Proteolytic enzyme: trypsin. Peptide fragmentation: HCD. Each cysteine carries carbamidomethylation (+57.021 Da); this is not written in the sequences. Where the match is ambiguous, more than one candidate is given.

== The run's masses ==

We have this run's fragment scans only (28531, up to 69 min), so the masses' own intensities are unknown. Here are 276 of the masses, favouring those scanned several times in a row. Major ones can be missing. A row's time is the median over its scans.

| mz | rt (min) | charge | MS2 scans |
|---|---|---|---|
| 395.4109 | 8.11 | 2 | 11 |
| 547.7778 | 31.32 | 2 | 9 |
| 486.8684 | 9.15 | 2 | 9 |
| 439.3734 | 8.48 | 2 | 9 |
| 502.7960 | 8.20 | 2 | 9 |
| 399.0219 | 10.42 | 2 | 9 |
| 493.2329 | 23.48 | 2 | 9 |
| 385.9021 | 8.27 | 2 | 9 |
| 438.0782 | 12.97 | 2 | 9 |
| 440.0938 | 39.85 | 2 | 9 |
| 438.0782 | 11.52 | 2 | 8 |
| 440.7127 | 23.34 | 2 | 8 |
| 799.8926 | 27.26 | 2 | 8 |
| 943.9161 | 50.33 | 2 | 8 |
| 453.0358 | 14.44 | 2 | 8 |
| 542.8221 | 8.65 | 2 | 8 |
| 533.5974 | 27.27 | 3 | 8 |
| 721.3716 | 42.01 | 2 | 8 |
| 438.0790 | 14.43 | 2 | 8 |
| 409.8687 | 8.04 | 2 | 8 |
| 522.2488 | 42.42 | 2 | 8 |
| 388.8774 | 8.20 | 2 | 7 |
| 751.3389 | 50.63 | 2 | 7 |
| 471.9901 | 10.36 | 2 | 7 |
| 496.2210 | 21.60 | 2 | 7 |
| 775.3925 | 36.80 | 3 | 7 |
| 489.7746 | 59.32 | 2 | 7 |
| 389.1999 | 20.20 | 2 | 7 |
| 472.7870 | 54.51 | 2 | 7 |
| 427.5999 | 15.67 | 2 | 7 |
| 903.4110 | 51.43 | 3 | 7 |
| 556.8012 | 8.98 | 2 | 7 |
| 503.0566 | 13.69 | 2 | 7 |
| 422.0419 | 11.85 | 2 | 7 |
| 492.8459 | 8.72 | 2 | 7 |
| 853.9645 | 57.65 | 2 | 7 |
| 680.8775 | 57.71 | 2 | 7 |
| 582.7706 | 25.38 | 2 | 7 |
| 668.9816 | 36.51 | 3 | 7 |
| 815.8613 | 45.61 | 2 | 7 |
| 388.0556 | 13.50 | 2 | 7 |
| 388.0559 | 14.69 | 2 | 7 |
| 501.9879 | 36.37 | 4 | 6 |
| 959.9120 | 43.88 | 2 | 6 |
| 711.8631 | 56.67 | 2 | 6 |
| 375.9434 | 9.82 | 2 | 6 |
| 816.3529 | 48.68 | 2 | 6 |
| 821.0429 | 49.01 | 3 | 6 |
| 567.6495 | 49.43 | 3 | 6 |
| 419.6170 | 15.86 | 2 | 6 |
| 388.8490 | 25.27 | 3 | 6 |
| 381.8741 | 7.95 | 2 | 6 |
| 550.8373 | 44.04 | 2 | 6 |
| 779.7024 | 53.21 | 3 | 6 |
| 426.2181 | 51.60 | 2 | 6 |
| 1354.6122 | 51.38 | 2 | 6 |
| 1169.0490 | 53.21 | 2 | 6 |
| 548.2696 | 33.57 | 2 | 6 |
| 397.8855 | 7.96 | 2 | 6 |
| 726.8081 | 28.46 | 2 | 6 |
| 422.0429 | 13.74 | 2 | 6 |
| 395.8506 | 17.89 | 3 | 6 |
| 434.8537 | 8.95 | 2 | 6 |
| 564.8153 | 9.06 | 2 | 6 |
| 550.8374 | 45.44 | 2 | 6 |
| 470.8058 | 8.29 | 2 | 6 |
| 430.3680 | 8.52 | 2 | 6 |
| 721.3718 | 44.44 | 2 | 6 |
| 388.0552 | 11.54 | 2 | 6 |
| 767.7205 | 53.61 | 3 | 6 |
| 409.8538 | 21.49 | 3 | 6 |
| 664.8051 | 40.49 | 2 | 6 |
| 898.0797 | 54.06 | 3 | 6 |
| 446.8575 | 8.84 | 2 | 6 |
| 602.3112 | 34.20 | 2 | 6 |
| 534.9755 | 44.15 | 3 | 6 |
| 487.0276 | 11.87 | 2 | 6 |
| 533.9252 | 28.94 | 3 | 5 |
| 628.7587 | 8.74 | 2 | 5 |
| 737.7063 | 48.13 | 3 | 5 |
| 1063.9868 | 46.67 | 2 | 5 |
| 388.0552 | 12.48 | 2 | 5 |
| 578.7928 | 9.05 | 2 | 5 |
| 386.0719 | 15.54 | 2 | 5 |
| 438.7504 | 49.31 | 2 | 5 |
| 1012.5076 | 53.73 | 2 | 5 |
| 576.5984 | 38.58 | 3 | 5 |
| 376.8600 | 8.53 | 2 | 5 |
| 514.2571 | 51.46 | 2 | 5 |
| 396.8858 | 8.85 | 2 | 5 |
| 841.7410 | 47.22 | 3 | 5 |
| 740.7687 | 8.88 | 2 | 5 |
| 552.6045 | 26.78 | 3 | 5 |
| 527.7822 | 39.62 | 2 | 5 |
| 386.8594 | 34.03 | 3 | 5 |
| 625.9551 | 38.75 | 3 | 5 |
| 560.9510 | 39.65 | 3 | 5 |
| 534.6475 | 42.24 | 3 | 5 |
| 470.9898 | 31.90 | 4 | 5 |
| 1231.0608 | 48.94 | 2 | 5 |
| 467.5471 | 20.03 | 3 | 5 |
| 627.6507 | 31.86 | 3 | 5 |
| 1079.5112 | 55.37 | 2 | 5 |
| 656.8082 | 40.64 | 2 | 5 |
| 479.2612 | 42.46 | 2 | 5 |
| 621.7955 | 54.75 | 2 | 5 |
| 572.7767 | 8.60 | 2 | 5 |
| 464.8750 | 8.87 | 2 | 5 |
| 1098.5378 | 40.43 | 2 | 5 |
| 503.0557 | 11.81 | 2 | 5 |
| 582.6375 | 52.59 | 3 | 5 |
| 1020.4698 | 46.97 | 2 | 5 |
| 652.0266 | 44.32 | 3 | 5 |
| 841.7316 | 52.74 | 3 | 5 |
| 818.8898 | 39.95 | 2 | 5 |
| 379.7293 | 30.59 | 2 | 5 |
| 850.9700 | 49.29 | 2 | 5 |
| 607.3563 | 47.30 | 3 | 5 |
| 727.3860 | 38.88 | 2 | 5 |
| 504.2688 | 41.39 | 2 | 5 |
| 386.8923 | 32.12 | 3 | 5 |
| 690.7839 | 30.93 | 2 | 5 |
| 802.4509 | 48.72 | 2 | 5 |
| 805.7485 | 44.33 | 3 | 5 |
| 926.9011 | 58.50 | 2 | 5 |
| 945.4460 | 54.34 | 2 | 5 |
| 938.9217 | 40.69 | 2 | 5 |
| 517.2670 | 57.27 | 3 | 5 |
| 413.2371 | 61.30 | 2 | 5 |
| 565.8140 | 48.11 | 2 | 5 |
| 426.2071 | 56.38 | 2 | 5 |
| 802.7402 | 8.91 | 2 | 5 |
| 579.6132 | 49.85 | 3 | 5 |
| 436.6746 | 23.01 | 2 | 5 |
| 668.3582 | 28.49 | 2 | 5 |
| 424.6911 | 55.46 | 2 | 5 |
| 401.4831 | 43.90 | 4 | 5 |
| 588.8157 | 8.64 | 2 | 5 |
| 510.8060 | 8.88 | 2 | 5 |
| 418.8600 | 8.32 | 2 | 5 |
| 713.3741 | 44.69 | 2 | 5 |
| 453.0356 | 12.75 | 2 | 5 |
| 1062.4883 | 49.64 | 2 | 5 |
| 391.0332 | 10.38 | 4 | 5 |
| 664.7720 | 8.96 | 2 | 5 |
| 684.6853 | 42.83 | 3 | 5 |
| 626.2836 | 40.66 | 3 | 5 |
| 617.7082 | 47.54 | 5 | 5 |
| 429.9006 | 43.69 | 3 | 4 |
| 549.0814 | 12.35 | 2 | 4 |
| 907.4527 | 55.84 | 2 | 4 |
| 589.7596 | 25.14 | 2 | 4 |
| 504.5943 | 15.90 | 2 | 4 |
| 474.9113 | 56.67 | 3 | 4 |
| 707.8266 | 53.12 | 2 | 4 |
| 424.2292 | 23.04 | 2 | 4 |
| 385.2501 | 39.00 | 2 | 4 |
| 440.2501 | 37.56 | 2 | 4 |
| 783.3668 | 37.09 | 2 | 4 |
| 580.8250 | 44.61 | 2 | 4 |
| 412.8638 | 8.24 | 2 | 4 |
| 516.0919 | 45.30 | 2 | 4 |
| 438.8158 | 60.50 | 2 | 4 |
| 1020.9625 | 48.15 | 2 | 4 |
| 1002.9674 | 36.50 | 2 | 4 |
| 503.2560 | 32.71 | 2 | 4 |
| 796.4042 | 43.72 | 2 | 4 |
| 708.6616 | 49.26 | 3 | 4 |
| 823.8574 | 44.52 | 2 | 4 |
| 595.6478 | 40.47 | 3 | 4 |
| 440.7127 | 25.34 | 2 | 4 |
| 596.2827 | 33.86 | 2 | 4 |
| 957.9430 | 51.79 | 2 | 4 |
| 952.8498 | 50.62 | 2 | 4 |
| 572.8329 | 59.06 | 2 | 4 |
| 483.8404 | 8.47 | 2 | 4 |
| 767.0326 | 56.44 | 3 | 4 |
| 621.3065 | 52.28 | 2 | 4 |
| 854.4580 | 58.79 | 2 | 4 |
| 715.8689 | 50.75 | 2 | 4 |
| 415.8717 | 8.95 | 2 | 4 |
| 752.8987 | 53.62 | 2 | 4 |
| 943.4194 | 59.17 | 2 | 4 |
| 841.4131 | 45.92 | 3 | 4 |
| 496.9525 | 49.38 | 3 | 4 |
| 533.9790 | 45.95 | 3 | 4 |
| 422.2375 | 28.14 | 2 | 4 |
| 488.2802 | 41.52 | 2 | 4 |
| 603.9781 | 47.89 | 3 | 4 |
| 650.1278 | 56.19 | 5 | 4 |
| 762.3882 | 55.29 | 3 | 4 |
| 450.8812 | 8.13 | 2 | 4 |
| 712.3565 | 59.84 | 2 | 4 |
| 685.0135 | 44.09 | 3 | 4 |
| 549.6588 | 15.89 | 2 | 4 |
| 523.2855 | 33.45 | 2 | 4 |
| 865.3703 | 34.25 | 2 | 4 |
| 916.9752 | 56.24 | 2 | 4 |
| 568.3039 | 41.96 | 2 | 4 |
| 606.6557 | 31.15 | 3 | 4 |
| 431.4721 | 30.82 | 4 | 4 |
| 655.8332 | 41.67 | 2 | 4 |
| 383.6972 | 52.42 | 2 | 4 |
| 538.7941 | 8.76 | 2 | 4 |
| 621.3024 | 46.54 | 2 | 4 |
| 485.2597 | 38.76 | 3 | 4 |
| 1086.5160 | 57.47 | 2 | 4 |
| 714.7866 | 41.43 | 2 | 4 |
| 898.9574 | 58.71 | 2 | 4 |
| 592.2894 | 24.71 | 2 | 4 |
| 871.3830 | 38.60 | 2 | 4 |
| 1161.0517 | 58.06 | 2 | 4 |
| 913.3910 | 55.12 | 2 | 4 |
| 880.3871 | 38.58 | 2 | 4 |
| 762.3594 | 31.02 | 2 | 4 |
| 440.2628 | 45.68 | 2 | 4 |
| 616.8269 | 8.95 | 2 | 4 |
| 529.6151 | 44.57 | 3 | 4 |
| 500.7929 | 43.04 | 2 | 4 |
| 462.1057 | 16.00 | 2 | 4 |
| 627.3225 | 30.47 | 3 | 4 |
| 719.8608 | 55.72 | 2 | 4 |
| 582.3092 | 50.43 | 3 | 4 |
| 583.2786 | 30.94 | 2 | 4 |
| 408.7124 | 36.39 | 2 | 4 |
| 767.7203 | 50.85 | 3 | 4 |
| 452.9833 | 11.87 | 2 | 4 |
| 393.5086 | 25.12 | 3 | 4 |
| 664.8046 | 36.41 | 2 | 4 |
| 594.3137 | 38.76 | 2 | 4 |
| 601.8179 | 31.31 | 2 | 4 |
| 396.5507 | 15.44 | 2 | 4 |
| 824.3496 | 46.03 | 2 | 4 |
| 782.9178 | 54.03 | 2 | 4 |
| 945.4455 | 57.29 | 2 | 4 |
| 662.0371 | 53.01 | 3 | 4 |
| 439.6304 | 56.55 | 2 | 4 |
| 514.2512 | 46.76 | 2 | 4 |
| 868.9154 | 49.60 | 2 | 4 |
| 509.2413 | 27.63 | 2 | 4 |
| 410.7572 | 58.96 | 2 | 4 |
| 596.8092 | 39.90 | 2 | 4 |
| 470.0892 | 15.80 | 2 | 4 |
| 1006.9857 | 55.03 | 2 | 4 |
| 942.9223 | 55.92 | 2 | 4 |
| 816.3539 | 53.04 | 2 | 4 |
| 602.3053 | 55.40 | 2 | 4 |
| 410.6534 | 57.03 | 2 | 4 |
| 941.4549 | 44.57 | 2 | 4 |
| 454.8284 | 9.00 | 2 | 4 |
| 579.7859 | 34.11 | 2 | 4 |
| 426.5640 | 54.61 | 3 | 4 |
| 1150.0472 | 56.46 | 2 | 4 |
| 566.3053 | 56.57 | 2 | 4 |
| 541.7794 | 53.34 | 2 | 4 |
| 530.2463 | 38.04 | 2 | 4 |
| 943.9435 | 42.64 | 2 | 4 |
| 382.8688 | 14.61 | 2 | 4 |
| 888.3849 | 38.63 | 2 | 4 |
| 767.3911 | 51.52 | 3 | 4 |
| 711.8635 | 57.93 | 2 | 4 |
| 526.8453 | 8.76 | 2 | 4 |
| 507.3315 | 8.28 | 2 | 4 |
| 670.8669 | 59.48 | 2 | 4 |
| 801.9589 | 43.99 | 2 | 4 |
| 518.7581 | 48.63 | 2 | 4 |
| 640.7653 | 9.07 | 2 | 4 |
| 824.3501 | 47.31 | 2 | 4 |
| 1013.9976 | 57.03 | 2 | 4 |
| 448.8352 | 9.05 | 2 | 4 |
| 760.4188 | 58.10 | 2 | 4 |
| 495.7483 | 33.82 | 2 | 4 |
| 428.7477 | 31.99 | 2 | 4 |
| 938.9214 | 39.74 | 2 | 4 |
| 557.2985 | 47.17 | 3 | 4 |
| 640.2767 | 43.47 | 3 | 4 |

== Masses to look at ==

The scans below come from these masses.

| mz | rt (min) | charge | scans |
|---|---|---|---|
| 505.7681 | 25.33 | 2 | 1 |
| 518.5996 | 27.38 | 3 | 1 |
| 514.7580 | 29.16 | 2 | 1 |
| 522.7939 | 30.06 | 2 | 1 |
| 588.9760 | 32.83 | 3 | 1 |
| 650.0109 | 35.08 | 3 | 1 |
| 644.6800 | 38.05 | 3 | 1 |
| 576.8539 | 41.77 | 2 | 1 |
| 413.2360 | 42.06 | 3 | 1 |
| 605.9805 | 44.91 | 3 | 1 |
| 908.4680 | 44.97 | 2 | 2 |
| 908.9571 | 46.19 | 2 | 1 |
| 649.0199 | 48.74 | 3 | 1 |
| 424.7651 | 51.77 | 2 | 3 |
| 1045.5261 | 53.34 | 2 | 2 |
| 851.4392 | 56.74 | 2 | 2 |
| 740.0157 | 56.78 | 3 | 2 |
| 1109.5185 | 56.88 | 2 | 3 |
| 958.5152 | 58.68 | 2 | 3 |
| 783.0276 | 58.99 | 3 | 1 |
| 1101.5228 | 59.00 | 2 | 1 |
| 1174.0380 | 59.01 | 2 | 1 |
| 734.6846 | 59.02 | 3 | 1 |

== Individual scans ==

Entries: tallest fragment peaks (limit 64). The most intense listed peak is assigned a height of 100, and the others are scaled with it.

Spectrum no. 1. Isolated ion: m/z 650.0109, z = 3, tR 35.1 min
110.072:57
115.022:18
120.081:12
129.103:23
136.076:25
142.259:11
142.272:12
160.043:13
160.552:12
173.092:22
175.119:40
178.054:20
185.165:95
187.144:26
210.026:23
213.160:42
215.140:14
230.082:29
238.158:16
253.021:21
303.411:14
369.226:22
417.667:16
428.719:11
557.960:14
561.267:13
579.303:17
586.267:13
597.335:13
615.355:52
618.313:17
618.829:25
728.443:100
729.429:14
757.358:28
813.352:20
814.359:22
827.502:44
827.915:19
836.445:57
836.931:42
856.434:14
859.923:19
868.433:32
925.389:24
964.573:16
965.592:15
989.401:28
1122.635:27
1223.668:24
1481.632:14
Fragment annotation: 728.443 = y6 | 185.165 = a2 | 110.072 = imm(H) | 615.355 = y5 | 827.502 = y7 | 213.160 = b2 | 175.119 = y1 | 868.433 = y15^2 | 1122.635 = y10 | 1223.668 = y11 | 859.923 = y15-17^2 | 964.573 = y8 | 561.267 = b10^2
Call: LVM(ox)NNHTGTHVLNNVLR, 99%

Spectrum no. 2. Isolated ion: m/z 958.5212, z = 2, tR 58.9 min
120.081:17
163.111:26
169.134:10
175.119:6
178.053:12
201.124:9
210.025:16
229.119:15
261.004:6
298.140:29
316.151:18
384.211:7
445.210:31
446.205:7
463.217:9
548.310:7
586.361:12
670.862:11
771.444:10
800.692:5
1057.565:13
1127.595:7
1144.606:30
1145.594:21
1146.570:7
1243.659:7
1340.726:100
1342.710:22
Fragment annotation: 1340.726 = y13 | 445.210 = b4-18 | 1144.606 = y11 | 298.140 = b3-18 | 1145.594 = b11 | 316.151 = b3 | 120.081 = imm(F) | 229.119 = b2 | 1057.565 = y10 | 586.361 = y5 | 670.862 = y13^2 | 771.444 = y7 | 201.124 = a2 | 463.217 = b4 | 1243.659 = y12 | 1127.595 = b11-18 | 175.119 = y1
Call: DLSFLPVSGQTGQGLLQR, 90%

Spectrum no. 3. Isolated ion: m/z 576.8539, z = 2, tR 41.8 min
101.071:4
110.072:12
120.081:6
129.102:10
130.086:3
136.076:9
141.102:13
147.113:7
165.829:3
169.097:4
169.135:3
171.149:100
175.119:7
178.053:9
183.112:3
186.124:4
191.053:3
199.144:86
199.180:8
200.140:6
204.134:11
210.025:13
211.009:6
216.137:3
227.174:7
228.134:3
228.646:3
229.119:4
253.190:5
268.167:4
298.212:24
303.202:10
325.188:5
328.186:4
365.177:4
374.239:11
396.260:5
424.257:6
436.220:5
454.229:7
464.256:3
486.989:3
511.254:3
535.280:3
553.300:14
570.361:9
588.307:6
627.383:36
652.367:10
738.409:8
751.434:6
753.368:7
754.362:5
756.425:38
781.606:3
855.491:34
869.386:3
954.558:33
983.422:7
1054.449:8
Fragment annotation: 171.149 = a2 | 199.144 = b2 | 756.425 = y8 | 627.383 = y7 | 855.491 = y9 | 954.558 = y10 | 298.212 = b3 | 204.134 = y2 | 374.239 = y4 | 303.202 = y3 | 129.102 = y1-18 | 570.361 = y6 | 738.409 = y8-18 | 147.113 = y1 | 424.257 = int PVAVG | 325.188 = int GPVA | 229.119 = int VE | 328.186 = int VVE | 186.124 = y2-18 | 268.167 = int PVA | 130.086 = y1-17 | 228.134 = int AVG
Call: VVVVEGPVAVGK, 99%

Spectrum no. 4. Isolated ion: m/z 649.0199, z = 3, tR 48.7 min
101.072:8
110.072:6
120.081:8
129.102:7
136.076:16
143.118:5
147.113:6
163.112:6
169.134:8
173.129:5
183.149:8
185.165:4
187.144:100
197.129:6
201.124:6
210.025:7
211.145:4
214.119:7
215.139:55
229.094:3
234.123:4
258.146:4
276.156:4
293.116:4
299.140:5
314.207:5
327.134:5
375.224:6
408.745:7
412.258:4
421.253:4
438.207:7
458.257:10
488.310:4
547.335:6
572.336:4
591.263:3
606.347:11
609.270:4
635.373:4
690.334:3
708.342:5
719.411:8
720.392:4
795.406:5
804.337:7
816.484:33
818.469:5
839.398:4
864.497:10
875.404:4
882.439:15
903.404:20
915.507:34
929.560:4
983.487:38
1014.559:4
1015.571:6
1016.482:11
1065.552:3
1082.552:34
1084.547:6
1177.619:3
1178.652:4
Fragment annotation: 816.484 = y8 | 903.404 = b7 | 136.076 = imm(Y) | 1016.482 = b8 | 606.347 = y6 | 101.072 = imm(Q) | 408.745 = y8^2 | 129.102 = y1-18 | 804.337 = b6 | 197.129 = b2-64 | 110.072 = imm(H) | 201.124 = y4-17^2 | 147.113 = y1 | 929.560 = y9 | 875.404 = a7
Call: LM(ox)YHDQVIIPLSTTGLK, 90%
Apparently also in the isolation window: TLVTSCFLVEK (2+), giving 215.139 = b2 | 276.156 = y2 | 314.207 = b3 | 375.224 = y3 | 488.310 = y4 | 635.373 = y5 | 795.406 = y6 | 882.439 = y7 | 983.487 = y8 | 1082.552 = y9

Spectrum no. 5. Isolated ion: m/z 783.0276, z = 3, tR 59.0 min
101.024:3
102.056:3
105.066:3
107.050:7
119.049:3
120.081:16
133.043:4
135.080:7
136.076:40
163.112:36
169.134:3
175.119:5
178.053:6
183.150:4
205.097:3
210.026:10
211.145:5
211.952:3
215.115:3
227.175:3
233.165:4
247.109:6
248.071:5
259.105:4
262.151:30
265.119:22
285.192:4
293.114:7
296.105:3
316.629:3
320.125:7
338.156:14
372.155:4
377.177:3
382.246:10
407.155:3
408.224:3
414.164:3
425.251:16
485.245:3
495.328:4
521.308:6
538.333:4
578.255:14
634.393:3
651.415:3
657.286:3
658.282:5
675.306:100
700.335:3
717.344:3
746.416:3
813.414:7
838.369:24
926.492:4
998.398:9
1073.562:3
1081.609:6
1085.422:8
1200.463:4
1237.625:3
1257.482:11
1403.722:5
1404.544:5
Fragment annotation: 675.306 = y6 | 136.076 = imm(Y) | 262.151 = y2 | 838.369 = y7 | 265.119 = a2 | 120.081 = imm(F) | 338.156 = y6^2 | 578.255 = y5 | 1257.482 = y11 | 998.398 = y8 | 1085.422 = y9 | 320.125 = int FGD | 293.114 = b2 | 211.145 = int PL | 1404.544 = y12 | 658.282 = y6-17 | 248.071 = int SC | 175.119 = y1 | 133.043 = imm(C(cam)) | 183.150 = int PL-28 | 372.155 = b3-18 | 1200.463 = y10 | 657.286 = y6-18 | 205.097 = int FG | 414.164 = int PSND | 227.175 = int IL | 485.245 = b4-18 | 102.056 = a1 | 377.177 = y3 | 407.155 = int FGDS
Call: EYPLGRILFGDSCYPSNDSR selected as M+1, 90%

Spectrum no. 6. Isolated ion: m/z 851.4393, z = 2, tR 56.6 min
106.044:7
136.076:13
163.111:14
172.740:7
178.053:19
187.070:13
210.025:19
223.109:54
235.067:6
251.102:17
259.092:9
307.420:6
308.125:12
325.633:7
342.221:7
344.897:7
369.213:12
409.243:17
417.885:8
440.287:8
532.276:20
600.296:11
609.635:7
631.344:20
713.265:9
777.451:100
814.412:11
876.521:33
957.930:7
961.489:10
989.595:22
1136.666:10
Fragment annotation: 777.451 = y7 | 223.109 = a2 | 876.521 = y8 | 989.595 = y9 | 532.276 = int PTGIY | 631.344 = int PTGIYV | 251.102 = b2 | 409.243 = y3 | 136.076 = imm(Y) | 187.070 = int GE | 369.213 = int PTGI | 308.125 = b3 | 1136.666 = y10 | 259.092 = int EE | 713.265 = b6
Call: SYGEEFLVPTGIYVK, 99%

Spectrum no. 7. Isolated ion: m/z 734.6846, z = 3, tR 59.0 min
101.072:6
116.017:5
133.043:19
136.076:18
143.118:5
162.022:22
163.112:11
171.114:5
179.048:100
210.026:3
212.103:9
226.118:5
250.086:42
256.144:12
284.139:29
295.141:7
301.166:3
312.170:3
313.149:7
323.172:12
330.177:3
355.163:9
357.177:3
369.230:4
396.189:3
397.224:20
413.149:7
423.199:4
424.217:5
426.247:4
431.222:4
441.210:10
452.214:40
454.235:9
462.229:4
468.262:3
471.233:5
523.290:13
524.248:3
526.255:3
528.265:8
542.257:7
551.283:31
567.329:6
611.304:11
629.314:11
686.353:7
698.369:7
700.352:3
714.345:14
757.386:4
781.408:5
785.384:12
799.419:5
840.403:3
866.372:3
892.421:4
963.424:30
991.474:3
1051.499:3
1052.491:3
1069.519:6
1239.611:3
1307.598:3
Fragment annotation: 179.048 = y1 | 250.086 = y2 | 452.214 = int PPQE | 551.283 = int PPQEV | 963.424 = y8 | 397.224 = int PWI | 133.043 = imm(C(cam)) | 136.076 = imm(Y) | 714.345 = int PPQEVY | 323.172 = int QPP | 629.314 = int PWIMT | 441.210 = int PNTQ | 355.163 = int PQE | 528.265 = int PWIM | 698.369 = b6 | 295.141 = int TPN-18 | 313.149 = int TPN | 413.149 = y3 | 567.329 = b5 | 101.072 = imm(Q) | 143.118 = a2 | 424.217 = int TQPP | 799.419 = b7 | 171.114 = b2 | 781.408 = b7-18 | 468.262 = int APWI | 1239.611 = b11 | 866.372 = y7 | 357.177 = int QEV
Call: VAPWIMTPNTQPPQEVYAC, 98%

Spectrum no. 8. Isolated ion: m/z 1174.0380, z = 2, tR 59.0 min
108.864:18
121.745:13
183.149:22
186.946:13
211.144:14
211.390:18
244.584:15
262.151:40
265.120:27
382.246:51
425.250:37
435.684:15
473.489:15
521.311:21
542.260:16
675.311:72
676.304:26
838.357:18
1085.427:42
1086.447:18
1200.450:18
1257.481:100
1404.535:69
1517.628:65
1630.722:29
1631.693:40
Fragment annotation: 1257.481 = y11 | 675.311 = y6 | 1404.535 = y12 | 1517.628 = y13 | 1085.427 = y9 | 262.151 = y2 | 1630.722 = y14 | 265.120 = a2 | 183.149 = int PL-28 | 1200.450 = y10 | 838.357 = y7 | 542.260 = b5-18 | 211.144 = int PL
Call: EYPLGRILFGDSCYPSNDSR selected as M+1, 90%

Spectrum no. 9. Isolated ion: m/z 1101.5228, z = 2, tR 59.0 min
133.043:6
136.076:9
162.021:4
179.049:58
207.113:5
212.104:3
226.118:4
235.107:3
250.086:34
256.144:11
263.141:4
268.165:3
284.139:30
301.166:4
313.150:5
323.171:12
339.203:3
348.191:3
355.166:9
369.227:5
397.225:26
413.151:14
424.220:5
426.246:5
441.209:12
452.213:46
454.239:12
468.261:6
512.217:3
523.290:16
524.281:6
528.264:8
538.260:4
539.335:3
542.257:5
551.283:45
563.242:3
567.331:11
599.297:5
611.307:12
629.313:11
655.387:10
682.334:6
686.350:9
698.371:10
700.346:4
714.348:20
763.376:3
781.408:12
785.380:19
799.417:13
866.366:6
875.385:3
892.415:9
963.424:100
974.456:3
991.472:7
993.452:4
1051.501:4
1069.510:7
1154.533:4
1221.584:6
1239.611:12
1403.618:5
Same neutral mass as scan 7, at another charge and at about the same time. The peaks in common include that scan's b6, b7, b11, y1, y2, y3, y7 and y8.
Fragment annotation: 963.424 = y8 | 179.049 = y1 | 452.213 = int PPQE | 551.283 = int PPQEV | 250.086 = y2 | 284.139 = int PW | 397.225 = int PWI | 714.348 = int PPQEVY | 413.151 = y3 | 799.417 = b7 | 323.171 = int QPP | 454.239 = b4 | 1239.611 = b11 | 441.209 = int PNTQ | 781.408 = b7-18 | 256.144 = int PW-28 | 567.331 = b5 | 629.313 = int PWIMT | 698.371 = b6 | 136.076 = imm(Y) | 528.264 = int PWIM | 133.043 = imm(C(cam)) | 866.366 = y7 | 468.261 = int APWI | 1403.618 = y12 | 424.220 = int TQPP | 313.150 = int TPN | 207.113 = int YA-28 | 226.118 = int QP | 263.141 = int VY | 538.260 = int PNTQP | 212.104 = int PN | 539.335 = a5 | 268.165 = b3 | 235.107 = int YA | 512.217 = y4
Call: VAPWIMTPNTQPPQEVYAC, 98%

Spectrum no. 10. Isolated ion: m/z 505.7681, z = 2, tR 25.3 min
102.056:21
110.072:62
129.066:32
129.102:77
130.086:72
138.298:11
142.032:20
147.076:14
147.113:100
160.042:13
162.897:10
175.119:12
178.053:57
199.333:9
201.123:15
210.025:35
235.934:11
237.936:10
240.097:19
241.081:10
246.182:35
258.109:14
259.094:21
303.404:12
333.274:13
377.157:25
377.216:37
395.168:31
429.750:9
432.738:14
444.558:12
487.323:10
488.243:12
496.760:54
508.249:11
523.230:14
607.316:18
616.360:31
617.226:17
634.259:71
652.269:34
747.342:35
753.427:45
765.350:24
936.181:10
Fragment annotation: 147.113 = y1 | 129.102 = y1-18 | 130.086 = y1-17 | 634.259 = b5-18 | 110.072 = imm(H) | 496.760 = prec-18^2 | 753.427 = y6 | 377.216 = y6^2 | 246.182 = y2 | 747.342 = b6-18 | 652.269 = b5 | 395.168 = b3 | 616.360 = y5 | 377.157 = b3-18 | 765.350 = b6 | 102.056 = a1 | 240.097 = b2-18 | 432.738 = y7-17^2 | 258.109 = b2 | 523.230 = int QHEQ | 508.249 = int HEQI | 241.081 = b2-17 | 487.323 = y4
Call: EQHEQIVK, 99%

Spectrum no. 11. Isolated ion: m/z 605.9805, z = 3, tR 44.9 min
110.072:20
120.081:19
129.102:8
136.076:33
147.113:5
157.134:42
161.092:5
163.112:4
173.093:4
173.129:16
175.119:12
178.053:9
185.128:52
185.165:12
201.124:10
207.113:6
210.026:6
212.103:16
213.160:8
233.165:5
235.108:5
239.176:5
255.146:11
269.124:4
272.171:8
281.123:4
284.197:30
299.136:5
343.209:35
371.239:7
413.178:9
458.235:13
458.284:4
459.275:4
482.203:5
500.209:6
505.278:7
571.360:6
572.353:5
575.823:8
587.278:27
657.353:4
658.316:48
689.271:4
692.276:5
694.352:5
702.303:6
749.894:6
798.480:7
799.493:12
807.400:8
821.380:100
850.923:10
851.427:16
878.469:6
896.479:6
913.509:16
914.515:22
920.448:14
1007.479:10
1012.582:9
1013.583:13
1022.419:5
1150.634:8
Fragment annotation: 821.380 = y7 | 185.128 = b2 | 658.316 = y6 | 157.134 = a2 | 343.209 = y3 | 136.076 = imm(Y) | 284.197 = b3 | 587.278 = y5 | 173.129 = int IS-28 | 212.103 = int PN | 920.448 = y8 | 458.235 = y4 | 185.165 = int IV-28 | 175.119 = y1 | 255.146 = y2-17 | 201.124 = int IS | 1007.479 = y9 | 272.171 = y2 | 807.400 = y16-18^2 | 213.160 = int IV | 207.113 = int YA-28 | 896.479 = b10 | 878.469 = b10-18 | 299.136 = int PNS | 235.108 = int YA | 281.123 = int PNS-18 | 269.124 = int GPN
Call: AIVISGGPNSVYAEDAPR, 99%

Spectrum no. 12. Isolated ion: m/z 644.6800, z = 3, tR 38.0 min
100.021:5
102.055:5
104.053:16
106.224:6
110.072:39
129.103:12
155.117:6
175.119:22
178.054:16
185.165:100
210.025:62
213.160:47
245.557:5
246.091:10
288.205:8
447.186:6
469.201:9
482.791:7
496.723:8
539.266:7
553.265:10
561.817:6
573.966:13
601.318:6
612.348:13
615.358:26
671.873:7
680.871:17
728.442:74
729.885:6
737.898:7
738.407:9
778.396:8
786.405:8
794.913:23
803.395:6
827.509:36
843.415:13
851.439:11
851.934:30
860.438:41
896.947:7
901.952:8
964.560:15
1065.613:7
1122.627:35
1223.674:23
Against scan 1, the neutral mass is about 15.99 Da lighter. The peaks in common include scan 1's b2, y1, y5, y6, y7, y8, y10 and y11. Shifted by that mass, divided by the ion's charge: that scan's b10^2 to 553.265, y15^2 to 860.438.
Fragment annotation: 185.165 = a2 | 728.442 = y6 | 213.160 = b2 | 860.438 = y15^2 | 110.072 = imm(H) | 827.509 = y7 | 1122.627 = y10 | 851.934 = y15-17^2 | 615.358 = y5 | 1223.674 = y11 | 794.913 = y14^2 | 175.119 = y1 | 680.871 = y12^2 | 104.053 = imm(M) | 964.560 = y8 | 573.966 = y15^3 | 612.348 = y11^2 | 851.439 = y15-18^2 | 553.265 = b10^2 | 246.091 = int MN | 786.405 = y14-17^2 | 288.205 = y2 | 671.873 = y12-18^2 | 737.898 = y13^2 | 1065.613 = y9 | 482.791 = y8^2 | 561.817 = y10^2
Call: LVMNNHTGTHVLNNVLR, 99%

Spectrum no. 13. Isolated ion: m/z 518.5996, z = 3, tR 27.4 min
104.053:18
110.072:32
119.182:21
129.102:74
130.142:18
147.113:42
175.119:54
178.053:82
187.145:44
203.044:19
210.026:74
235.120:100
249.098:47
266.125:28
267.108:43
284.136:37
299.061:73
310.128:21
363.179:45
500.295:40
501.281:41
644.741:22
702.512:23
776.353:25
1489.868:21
Fragment annotation: no assignments
Call: no confident match

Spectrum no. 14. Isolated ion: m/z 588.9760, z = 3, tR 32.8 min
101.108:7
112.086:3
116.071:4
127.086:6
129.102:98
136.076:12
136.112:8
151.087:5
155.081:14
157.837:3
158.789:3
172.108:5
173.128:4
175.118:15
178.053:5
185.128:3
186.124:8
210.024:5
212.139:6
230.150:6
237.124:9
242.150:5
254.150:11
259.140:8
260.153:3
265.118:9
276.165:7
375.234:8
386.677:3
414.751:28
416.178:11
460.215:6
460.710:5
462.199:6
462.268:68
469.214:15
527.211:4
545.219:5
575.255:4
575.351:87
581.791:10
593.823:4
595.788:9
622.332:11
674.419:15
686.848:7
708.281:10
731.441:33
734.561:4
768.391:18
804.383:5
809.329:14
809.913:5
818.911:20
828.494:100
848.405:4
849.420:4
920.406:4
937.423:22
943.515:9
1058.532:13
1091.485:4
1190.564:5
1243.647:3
Fragment annotation: 828.494 = y8 | 575.351 = y5 | 462.268 = y4 | 731.441 = y7 | 414.751 = y8^2 | 937.423 = b8 | 818.911 = y15^2 | 768.391 = y14^2 | 674.419 = y6 | 175.118 = y1 | 469.214 = b8^2 | 155.081 = int PG | 1058.532 = y10 | 136.076 = imm(Y) | 622.332 = y12^2 | 254.150 = int PGV | 416.178 = int GKDD | 595.788 = b11^2 | 237.124 = int TY-28 | 265.118 = int TY | 943.515 = y9 | 186.124 = int GK | 259.140 = y2-17 | 375.234 = y3 | 686.848 = y13^2 | 276.165 = y2 | 101.108 = a1 | 460.215 = b8-18^2 | 230.150 = b2 | 212.139 = b2-18 | 127.086 = int PG-28 | 460.710 = b8-17^2 | 809.913 = y15-18^2 | 1190.564 = b11 | 804.383 = b7-18 | 920.406 = b8-17 | 593.823 = y11^2 | 1091.485 = b10 | 112.086 = imm(R-17) | 1243.647 = y12
Call: KTYEGKDDPGVLSVTR, 99%

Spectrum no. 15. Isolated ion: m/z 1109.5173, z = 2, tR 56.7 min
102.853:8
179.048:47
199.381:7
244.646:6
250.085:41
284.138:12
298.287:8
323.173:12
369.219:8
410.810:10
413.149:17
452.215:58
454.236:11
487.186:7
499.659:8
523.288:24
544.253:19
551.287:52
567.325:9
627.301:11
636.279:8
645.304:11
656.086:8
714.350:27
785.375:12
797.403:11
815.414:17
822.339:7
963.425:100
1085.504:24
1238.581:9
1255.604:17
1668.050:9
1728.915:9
Relative to scan 7, the neutral mass is about 15.99 Da heavier. The peaks in common include scan 7's b5, y1, y2, y3 and y8. Shifted by that mass: scan 7's b7 to 815.414, b11 to 1255.604.
Fragment annotation: 963.425 = y8 | 452.215 = int PPQE | 179.048 = y1 | 250.085 = y2 | 413.149 = y3 | 815.414 = b7 | 1255.604 = b11 | 284.138 = int PW | 323.173 = int QPP | 454.236 = b4 | 645.304 = int PWIM(ox)T | 797.403 = b7-18 | 1238.581 = b11-17 | 567.325 = b5
Call: VAPWIM(ox)TPNTQPPQEVYAC, 90%

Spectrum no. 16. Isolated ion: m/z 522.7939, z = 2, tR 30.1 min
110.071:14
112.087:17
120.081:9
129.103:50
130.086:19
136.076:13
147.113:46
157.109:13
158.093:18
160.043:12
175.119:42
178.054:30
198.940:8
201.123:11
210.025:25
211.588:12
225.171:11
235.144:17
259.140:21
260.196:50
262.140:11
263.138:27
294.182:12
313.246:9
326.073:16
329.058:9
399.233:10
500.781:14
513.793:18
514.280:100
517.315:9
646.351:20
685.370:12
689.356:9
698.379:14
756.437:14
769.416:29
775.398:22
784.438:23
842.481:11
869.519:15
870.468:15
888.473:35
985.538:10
Fragment annotation: 514.280 = prec-17^2 | 175.119 = y1 | 888.473 = y8 | 769.416 = b7 | 775.398 = y7 | 259.140 = y2-17 | 646.351 = y6 | 513.793 = prec-18^2 | 158.093 = y1-17 | 112.087 = imm(R-17) | 870.468 = b8 | 698.379 = b6 | 157.109 = y1-18 | 399.233 = b3 | 517.315 = y5
Call: RLEELGATR, 99%

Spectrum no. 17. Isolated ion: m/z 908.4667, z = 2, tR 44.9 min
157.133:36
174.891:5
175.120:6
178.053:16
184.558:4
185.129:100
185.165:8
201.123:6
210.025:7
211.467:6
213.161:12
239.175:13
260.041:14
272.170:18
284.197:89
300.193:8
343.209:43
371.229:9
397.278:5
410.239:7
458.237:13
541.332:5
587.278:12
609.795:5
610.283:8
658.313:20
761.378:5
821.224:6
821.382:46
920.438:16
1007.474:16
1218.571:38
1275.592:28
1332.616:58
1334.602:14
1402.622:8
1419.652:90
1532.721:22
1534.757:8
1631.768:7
The same neutral mass as scan 11, in a different charge state and at about the same time. Shared peaks include scan 11's y2, y3, y4, y5, y6, y7, y8 and y9.
Fragment annotation: 185.129 = b2 | 1419.652 = y14 | 284.197 = b3 | 1332.616 = y13 | 821.382 = y7 | 343.209 = y3 | 1218.571 = y11 | 157.133 = a2 | 1275.592 = y12 | 1532.721 = y15 | 658.313 = y6 | 272.170 = y2 | 1007.474 = y9 | 920.438 = y8 | 458.237 = y4 | 587.278 = y5 | 213.161 = int IV | 300.193 = int VIS | 185.165 = int IV-28 | 1402.622 = y14-17 | 201.123 = int IS | 175.120 = y1 | 609.795 = y11^2 | 397.278 = b4 | 541.332 = b6
Call: AIVISGGPNSVYAEDAPR, 99%

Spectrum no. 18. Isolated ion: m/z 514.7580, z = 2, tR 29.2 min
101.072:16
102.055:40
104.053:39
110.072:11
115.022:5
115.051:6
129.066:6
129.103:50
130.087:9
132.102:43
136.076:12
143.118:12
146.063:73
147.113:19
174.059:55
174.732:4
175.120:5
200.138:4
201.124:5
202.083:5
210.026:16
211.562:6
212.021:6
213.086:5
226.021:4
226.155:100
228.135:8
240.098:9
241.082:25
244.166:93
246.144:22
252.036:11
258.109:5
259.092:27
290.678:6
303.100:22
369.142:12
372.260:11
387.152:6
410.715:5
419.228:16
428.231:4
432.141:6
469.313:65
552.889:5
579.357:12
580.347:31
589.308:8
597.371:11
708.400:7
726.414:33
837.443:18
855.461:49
Fragment annotation: 226.155 = y2-18 | 244.166 = y2 | 146.063 = a1 | 469.313 = y4 | 174.059 = b1 | 129.103 = y1-18 | 855.461 = y7 | 102.055 = imm(E) | 104.053 = imm(M) | 726.414 = y6 | 580.347 = y5-17 | 259.092 = int EE | 241.082 = int EE-18 | 303.100 = b2 | 147.113 = y1 | 837.443 = y7-18 | 101.072 = imm(Q) | 419.228 = y7-18^2 | 369.142 = int EEQ-18 | 372.260 = y3 | 597.371 = y5 | 130.087 = y1-17 | 240.098 = int EQ-18 | 708.400 = y6-18 | 387.152 = int EEQ | 290.678 = y5-17^2 | 432.141 = b3 | 258.109 = int EQ | 428.231 = y7^2
Call: (ac)-MEEQPKPK, 99%

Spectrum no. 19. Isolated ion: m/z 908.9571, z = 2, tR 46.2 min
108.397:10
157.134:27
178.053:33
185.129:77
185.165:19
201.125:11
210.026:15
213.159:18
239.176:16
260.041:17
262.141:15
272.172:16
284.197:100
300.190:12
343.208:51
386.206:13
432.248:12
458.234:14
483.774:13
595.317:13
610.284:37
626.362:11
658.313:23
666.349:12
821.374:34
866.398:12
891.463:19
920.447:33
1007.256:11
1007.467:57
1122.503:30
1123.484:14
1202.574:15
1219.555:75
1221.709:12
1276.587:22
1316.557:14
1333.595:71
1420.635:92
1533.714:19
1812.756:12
Against scan 11, this peptide measures about 0.98 Da heavier. Shared peaks include that scan's b3, y2, y3, y4, y6, y7, y8 and y9.
Fragment annotation: 284.197 = b3 | 1420.635 = y14 | 185.129 = b2 | 1219.555 = y11 | 1333.595 = y13 | 1007.467 = y9 | 343.208 = y3 | 610.284 = y11^2 | 821.374 = y7 | 920.447 = y8 | 1122.503 = y10 | 157.134 = a2 | 658.313 = y6 | 1276.587 = y12 | 1533.714 = y15 | 185.165 = int IV-28 | 213.159 = int IV | 272.172 = y2 | 458.234 = y4 | 1316.557 = y13-17 | 300.190 = int VIS
Call: AIVISGGPN(deam)SVYAEDAPR, 99%

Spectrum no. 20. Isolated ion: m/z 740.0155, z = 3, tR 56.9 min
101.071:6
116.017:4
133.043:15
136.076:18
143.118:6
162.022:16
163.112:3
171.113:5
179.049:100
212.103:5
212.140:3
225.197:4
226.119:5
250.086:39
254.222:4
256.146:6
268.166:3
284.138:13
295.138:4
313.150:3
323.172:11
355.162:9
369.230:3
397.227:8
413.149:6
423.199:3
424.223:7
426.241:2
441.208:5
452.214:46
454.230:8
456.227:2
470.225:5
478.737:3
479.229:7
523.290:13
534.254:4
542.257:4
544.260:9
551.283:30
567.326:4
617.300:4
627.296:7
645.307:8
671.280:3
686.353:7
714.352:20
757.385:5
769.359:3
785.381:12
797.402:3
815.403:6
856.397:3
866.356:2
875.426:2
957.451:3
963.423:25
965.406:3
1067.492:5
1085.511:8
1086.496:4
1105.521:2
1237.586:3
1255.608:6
Same neutral mass as scan 15, in a different charge state and at about the same time. Shared peaks include that scan's b5, b7, b11, y1, y2, y3 and y8.
Fragment annotation: 179.049 = y1 | 452.214 = int PPQE | 250.086 = y2 | 551.283 = int PPQEV | 963.423 = y8 | 714.352 = b6 | 136.076 = imm(Y) | 133.043 = imm(C(cam)) | 284.138 = int PW | 323.172 = int QPP | 544.260 = int PWIM(ox) | 355.162 = int PQE | 454.230 = int PQEV | 645.307 = int PWIM(ox)T | 101.071 = imm(Q) | 256.146 = int PW-28 | 1255.608 = b11 | 815.403 = b7 | 413.149 = y3 | 143.118 = a2 | 171.113 = b2 | 226.119 = int QP | 441.208 = int PNTQ | 212.103 = int PN | 295.138 = int TPN-18 | 567.326 = b5 | 1237.586 = b11-18 | 268.166 = b3 | 313.150 = int TPN | 797.402 = b7-18 | 866.356 = y7
Call: VAPWIM(ox)TPNTQPPQEVYAC, 99%

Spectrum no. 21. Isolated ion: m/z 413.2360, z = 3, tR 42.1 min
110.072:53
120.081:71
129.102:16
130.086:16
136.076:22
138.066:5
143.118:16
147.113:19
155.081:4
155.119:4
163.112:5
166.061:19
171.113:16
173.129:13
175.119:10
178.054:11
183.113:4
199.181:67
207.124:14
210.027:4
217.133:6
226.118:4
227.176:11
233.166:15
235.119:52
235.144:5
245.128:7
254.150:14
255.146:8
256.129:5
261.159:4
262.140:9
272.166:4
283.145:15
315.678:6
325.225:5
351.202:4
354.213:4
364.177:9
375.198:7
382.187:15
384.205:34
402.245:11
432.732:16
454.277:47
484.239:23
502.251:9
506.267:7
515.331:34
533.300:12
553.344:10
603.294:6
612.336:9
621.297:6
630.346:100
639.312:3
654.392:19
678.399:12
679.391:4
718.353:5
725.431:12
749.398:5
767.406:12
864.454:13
Fragment annotation: 630.346 = y6 | 120.081 = imm(F) | 199.181 = a2 | 110.072 = imm(H) | 235.119 = int PH | 384.205 = y7^2 | 484.239 = int PGTLD | 147.113 = y1 | 432.732 = y8^2 | 130.086 = y1-17 | 129.102 = y1-18 | 233.166 = int IF-28 | 382.187 = int FPH | 207.124 = int PH-28 | 864.454 = y8 | 767.406 = y7 | 533.300 = y5 | 227.176 = b2 | 612.336 = y6-18 | 262.140 = y2 | 375.198 = y7-18^2 | 245.128 = int FP | 506.267 = y9^2 | 315.678 = y6^2 | 217.133 = int FP-28 | 749.398 = y7-18 | 256.129 = int PGT | 155.081 = int PG | 261.159 = int IF
Call: LIFPHPGTLDK, 99%

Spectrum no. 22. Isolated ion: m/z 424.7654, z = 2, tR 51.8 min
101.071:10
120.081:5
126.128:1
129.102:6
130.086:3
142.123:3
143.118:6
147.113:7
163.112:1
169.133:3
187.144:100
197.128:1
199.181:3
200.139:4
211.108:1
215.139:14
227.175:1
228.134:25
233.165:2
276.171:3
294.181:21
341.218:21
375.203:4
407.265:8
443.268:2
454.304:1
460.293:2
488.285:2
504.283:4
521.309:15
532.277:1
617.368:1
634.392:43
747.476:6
Fragment annotation: 187.144 = a2 | 634.392 = y5 | 228.134 = int IN | 341.218 = int LIN | 294.181 = y2 | 521.309 = y4 | 215.139 = b2 | 407.265 = y3 | 147.113 = y1 | 747.476 = y6 | 129.102 = y1-18 | 120.081 = imm(F) | 200.139 = int IN-28 | 504.283 = y4-17 | 375.203 = int NLF | 199.181 = int LI-28 | 130.086 = y1-17 | 276.171 = y2-18 | 488.285 = int INLF | 617.368 = y5-17 | 197.128 = b2-18 | 227.175 = int LI | 454.304 = int LINL
Call: TLINLFK, 99%

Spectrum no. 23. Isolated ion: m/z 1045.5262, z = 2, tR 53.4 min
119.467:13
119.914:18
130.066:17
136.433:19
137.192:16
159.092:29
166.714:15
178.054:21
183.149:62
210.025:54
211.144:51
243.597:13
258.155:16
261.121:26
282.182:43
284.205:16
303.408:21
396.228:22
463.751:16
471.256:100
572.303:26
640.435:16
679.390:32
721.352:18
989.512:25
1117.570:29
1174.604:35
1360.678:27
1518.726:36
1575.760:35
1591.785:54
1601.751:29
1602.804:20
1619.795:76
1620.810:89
Fragment annotation: 471.256 = y5 | 1620.810 = y16-18 | 1619.795 = b15 | 183.149 = int PI-28 | 211.144 = int PI | 282.182 = int PIA | 1518.726 = b14 | 1174.604 = b11 | 679.390 = b7 | 1117.570 = b10 | 159.092 = imm(W) | 1360.678 = b12 | 261.121 = y3 | 572.303 = y6 | 989.512 = b9 | 258.155 = b2
Call: RTPPAGVFYQGWSATPIANG, 90%

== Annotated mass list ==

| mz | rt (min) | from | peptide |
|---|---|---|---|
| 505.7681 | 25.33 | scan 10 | EQHEQIVK |
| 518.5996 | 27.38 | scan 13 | unknown |
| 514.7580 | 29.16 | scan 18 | (ac)-MEEQPKPK |
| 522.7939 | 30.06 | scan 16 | RLEELGATR |
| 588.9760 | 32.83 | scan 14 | KTYEGKDDPGVLSVTR |
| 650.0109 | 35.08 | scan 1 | LVM(ox)NNHTGTHVLNNVLR |
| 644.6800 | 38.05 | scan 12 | LVMNNHTGTHVLNNVLR |
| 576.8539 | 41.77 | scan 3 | VVVVEGPVAVGK |
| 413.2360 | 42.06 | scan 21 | LIFPHPGTLDK |
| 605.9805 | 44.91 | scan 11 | AIVISGGPNSVYAEDAPR |
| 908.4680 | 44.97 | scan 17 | AIVISGGPNSVYAEDAPR |
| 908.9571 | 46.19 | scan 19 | AIVISGGPN(deam)SVYAEDAPR |
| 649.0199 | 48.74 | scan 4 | LM(ox)YHDQVIIPLSTTGLK |
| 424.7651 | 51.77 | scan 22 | TLINLFK |
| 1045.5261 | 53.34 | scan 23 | RTPPAGVFYQGWSATPIANG |
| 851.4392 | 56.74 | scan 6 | SYGEEFLVPTGIYVK |
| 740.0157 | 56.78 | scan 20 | VAPWIM(ox)TPNTQPPQEVYAC |
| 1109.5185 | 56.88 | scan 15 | VAPWIM(ox)TPNTQPPQEVYAC |
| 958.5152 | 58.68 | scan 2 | DLSFLPVSGQTGQGLLQR |
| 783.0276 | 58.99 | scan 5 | EYPLGRILFGDSCYPSNDSR selected as M+1 |
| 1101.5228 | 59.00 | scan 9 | VAPWIMTPNTQPPQEVYAC |
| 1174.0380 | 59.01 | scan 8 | EYPLGRILFGDSCYPSNDSR selected as M+1 |
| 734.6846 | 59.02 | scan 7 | VAPWIMTPNTQPPQEVYAC |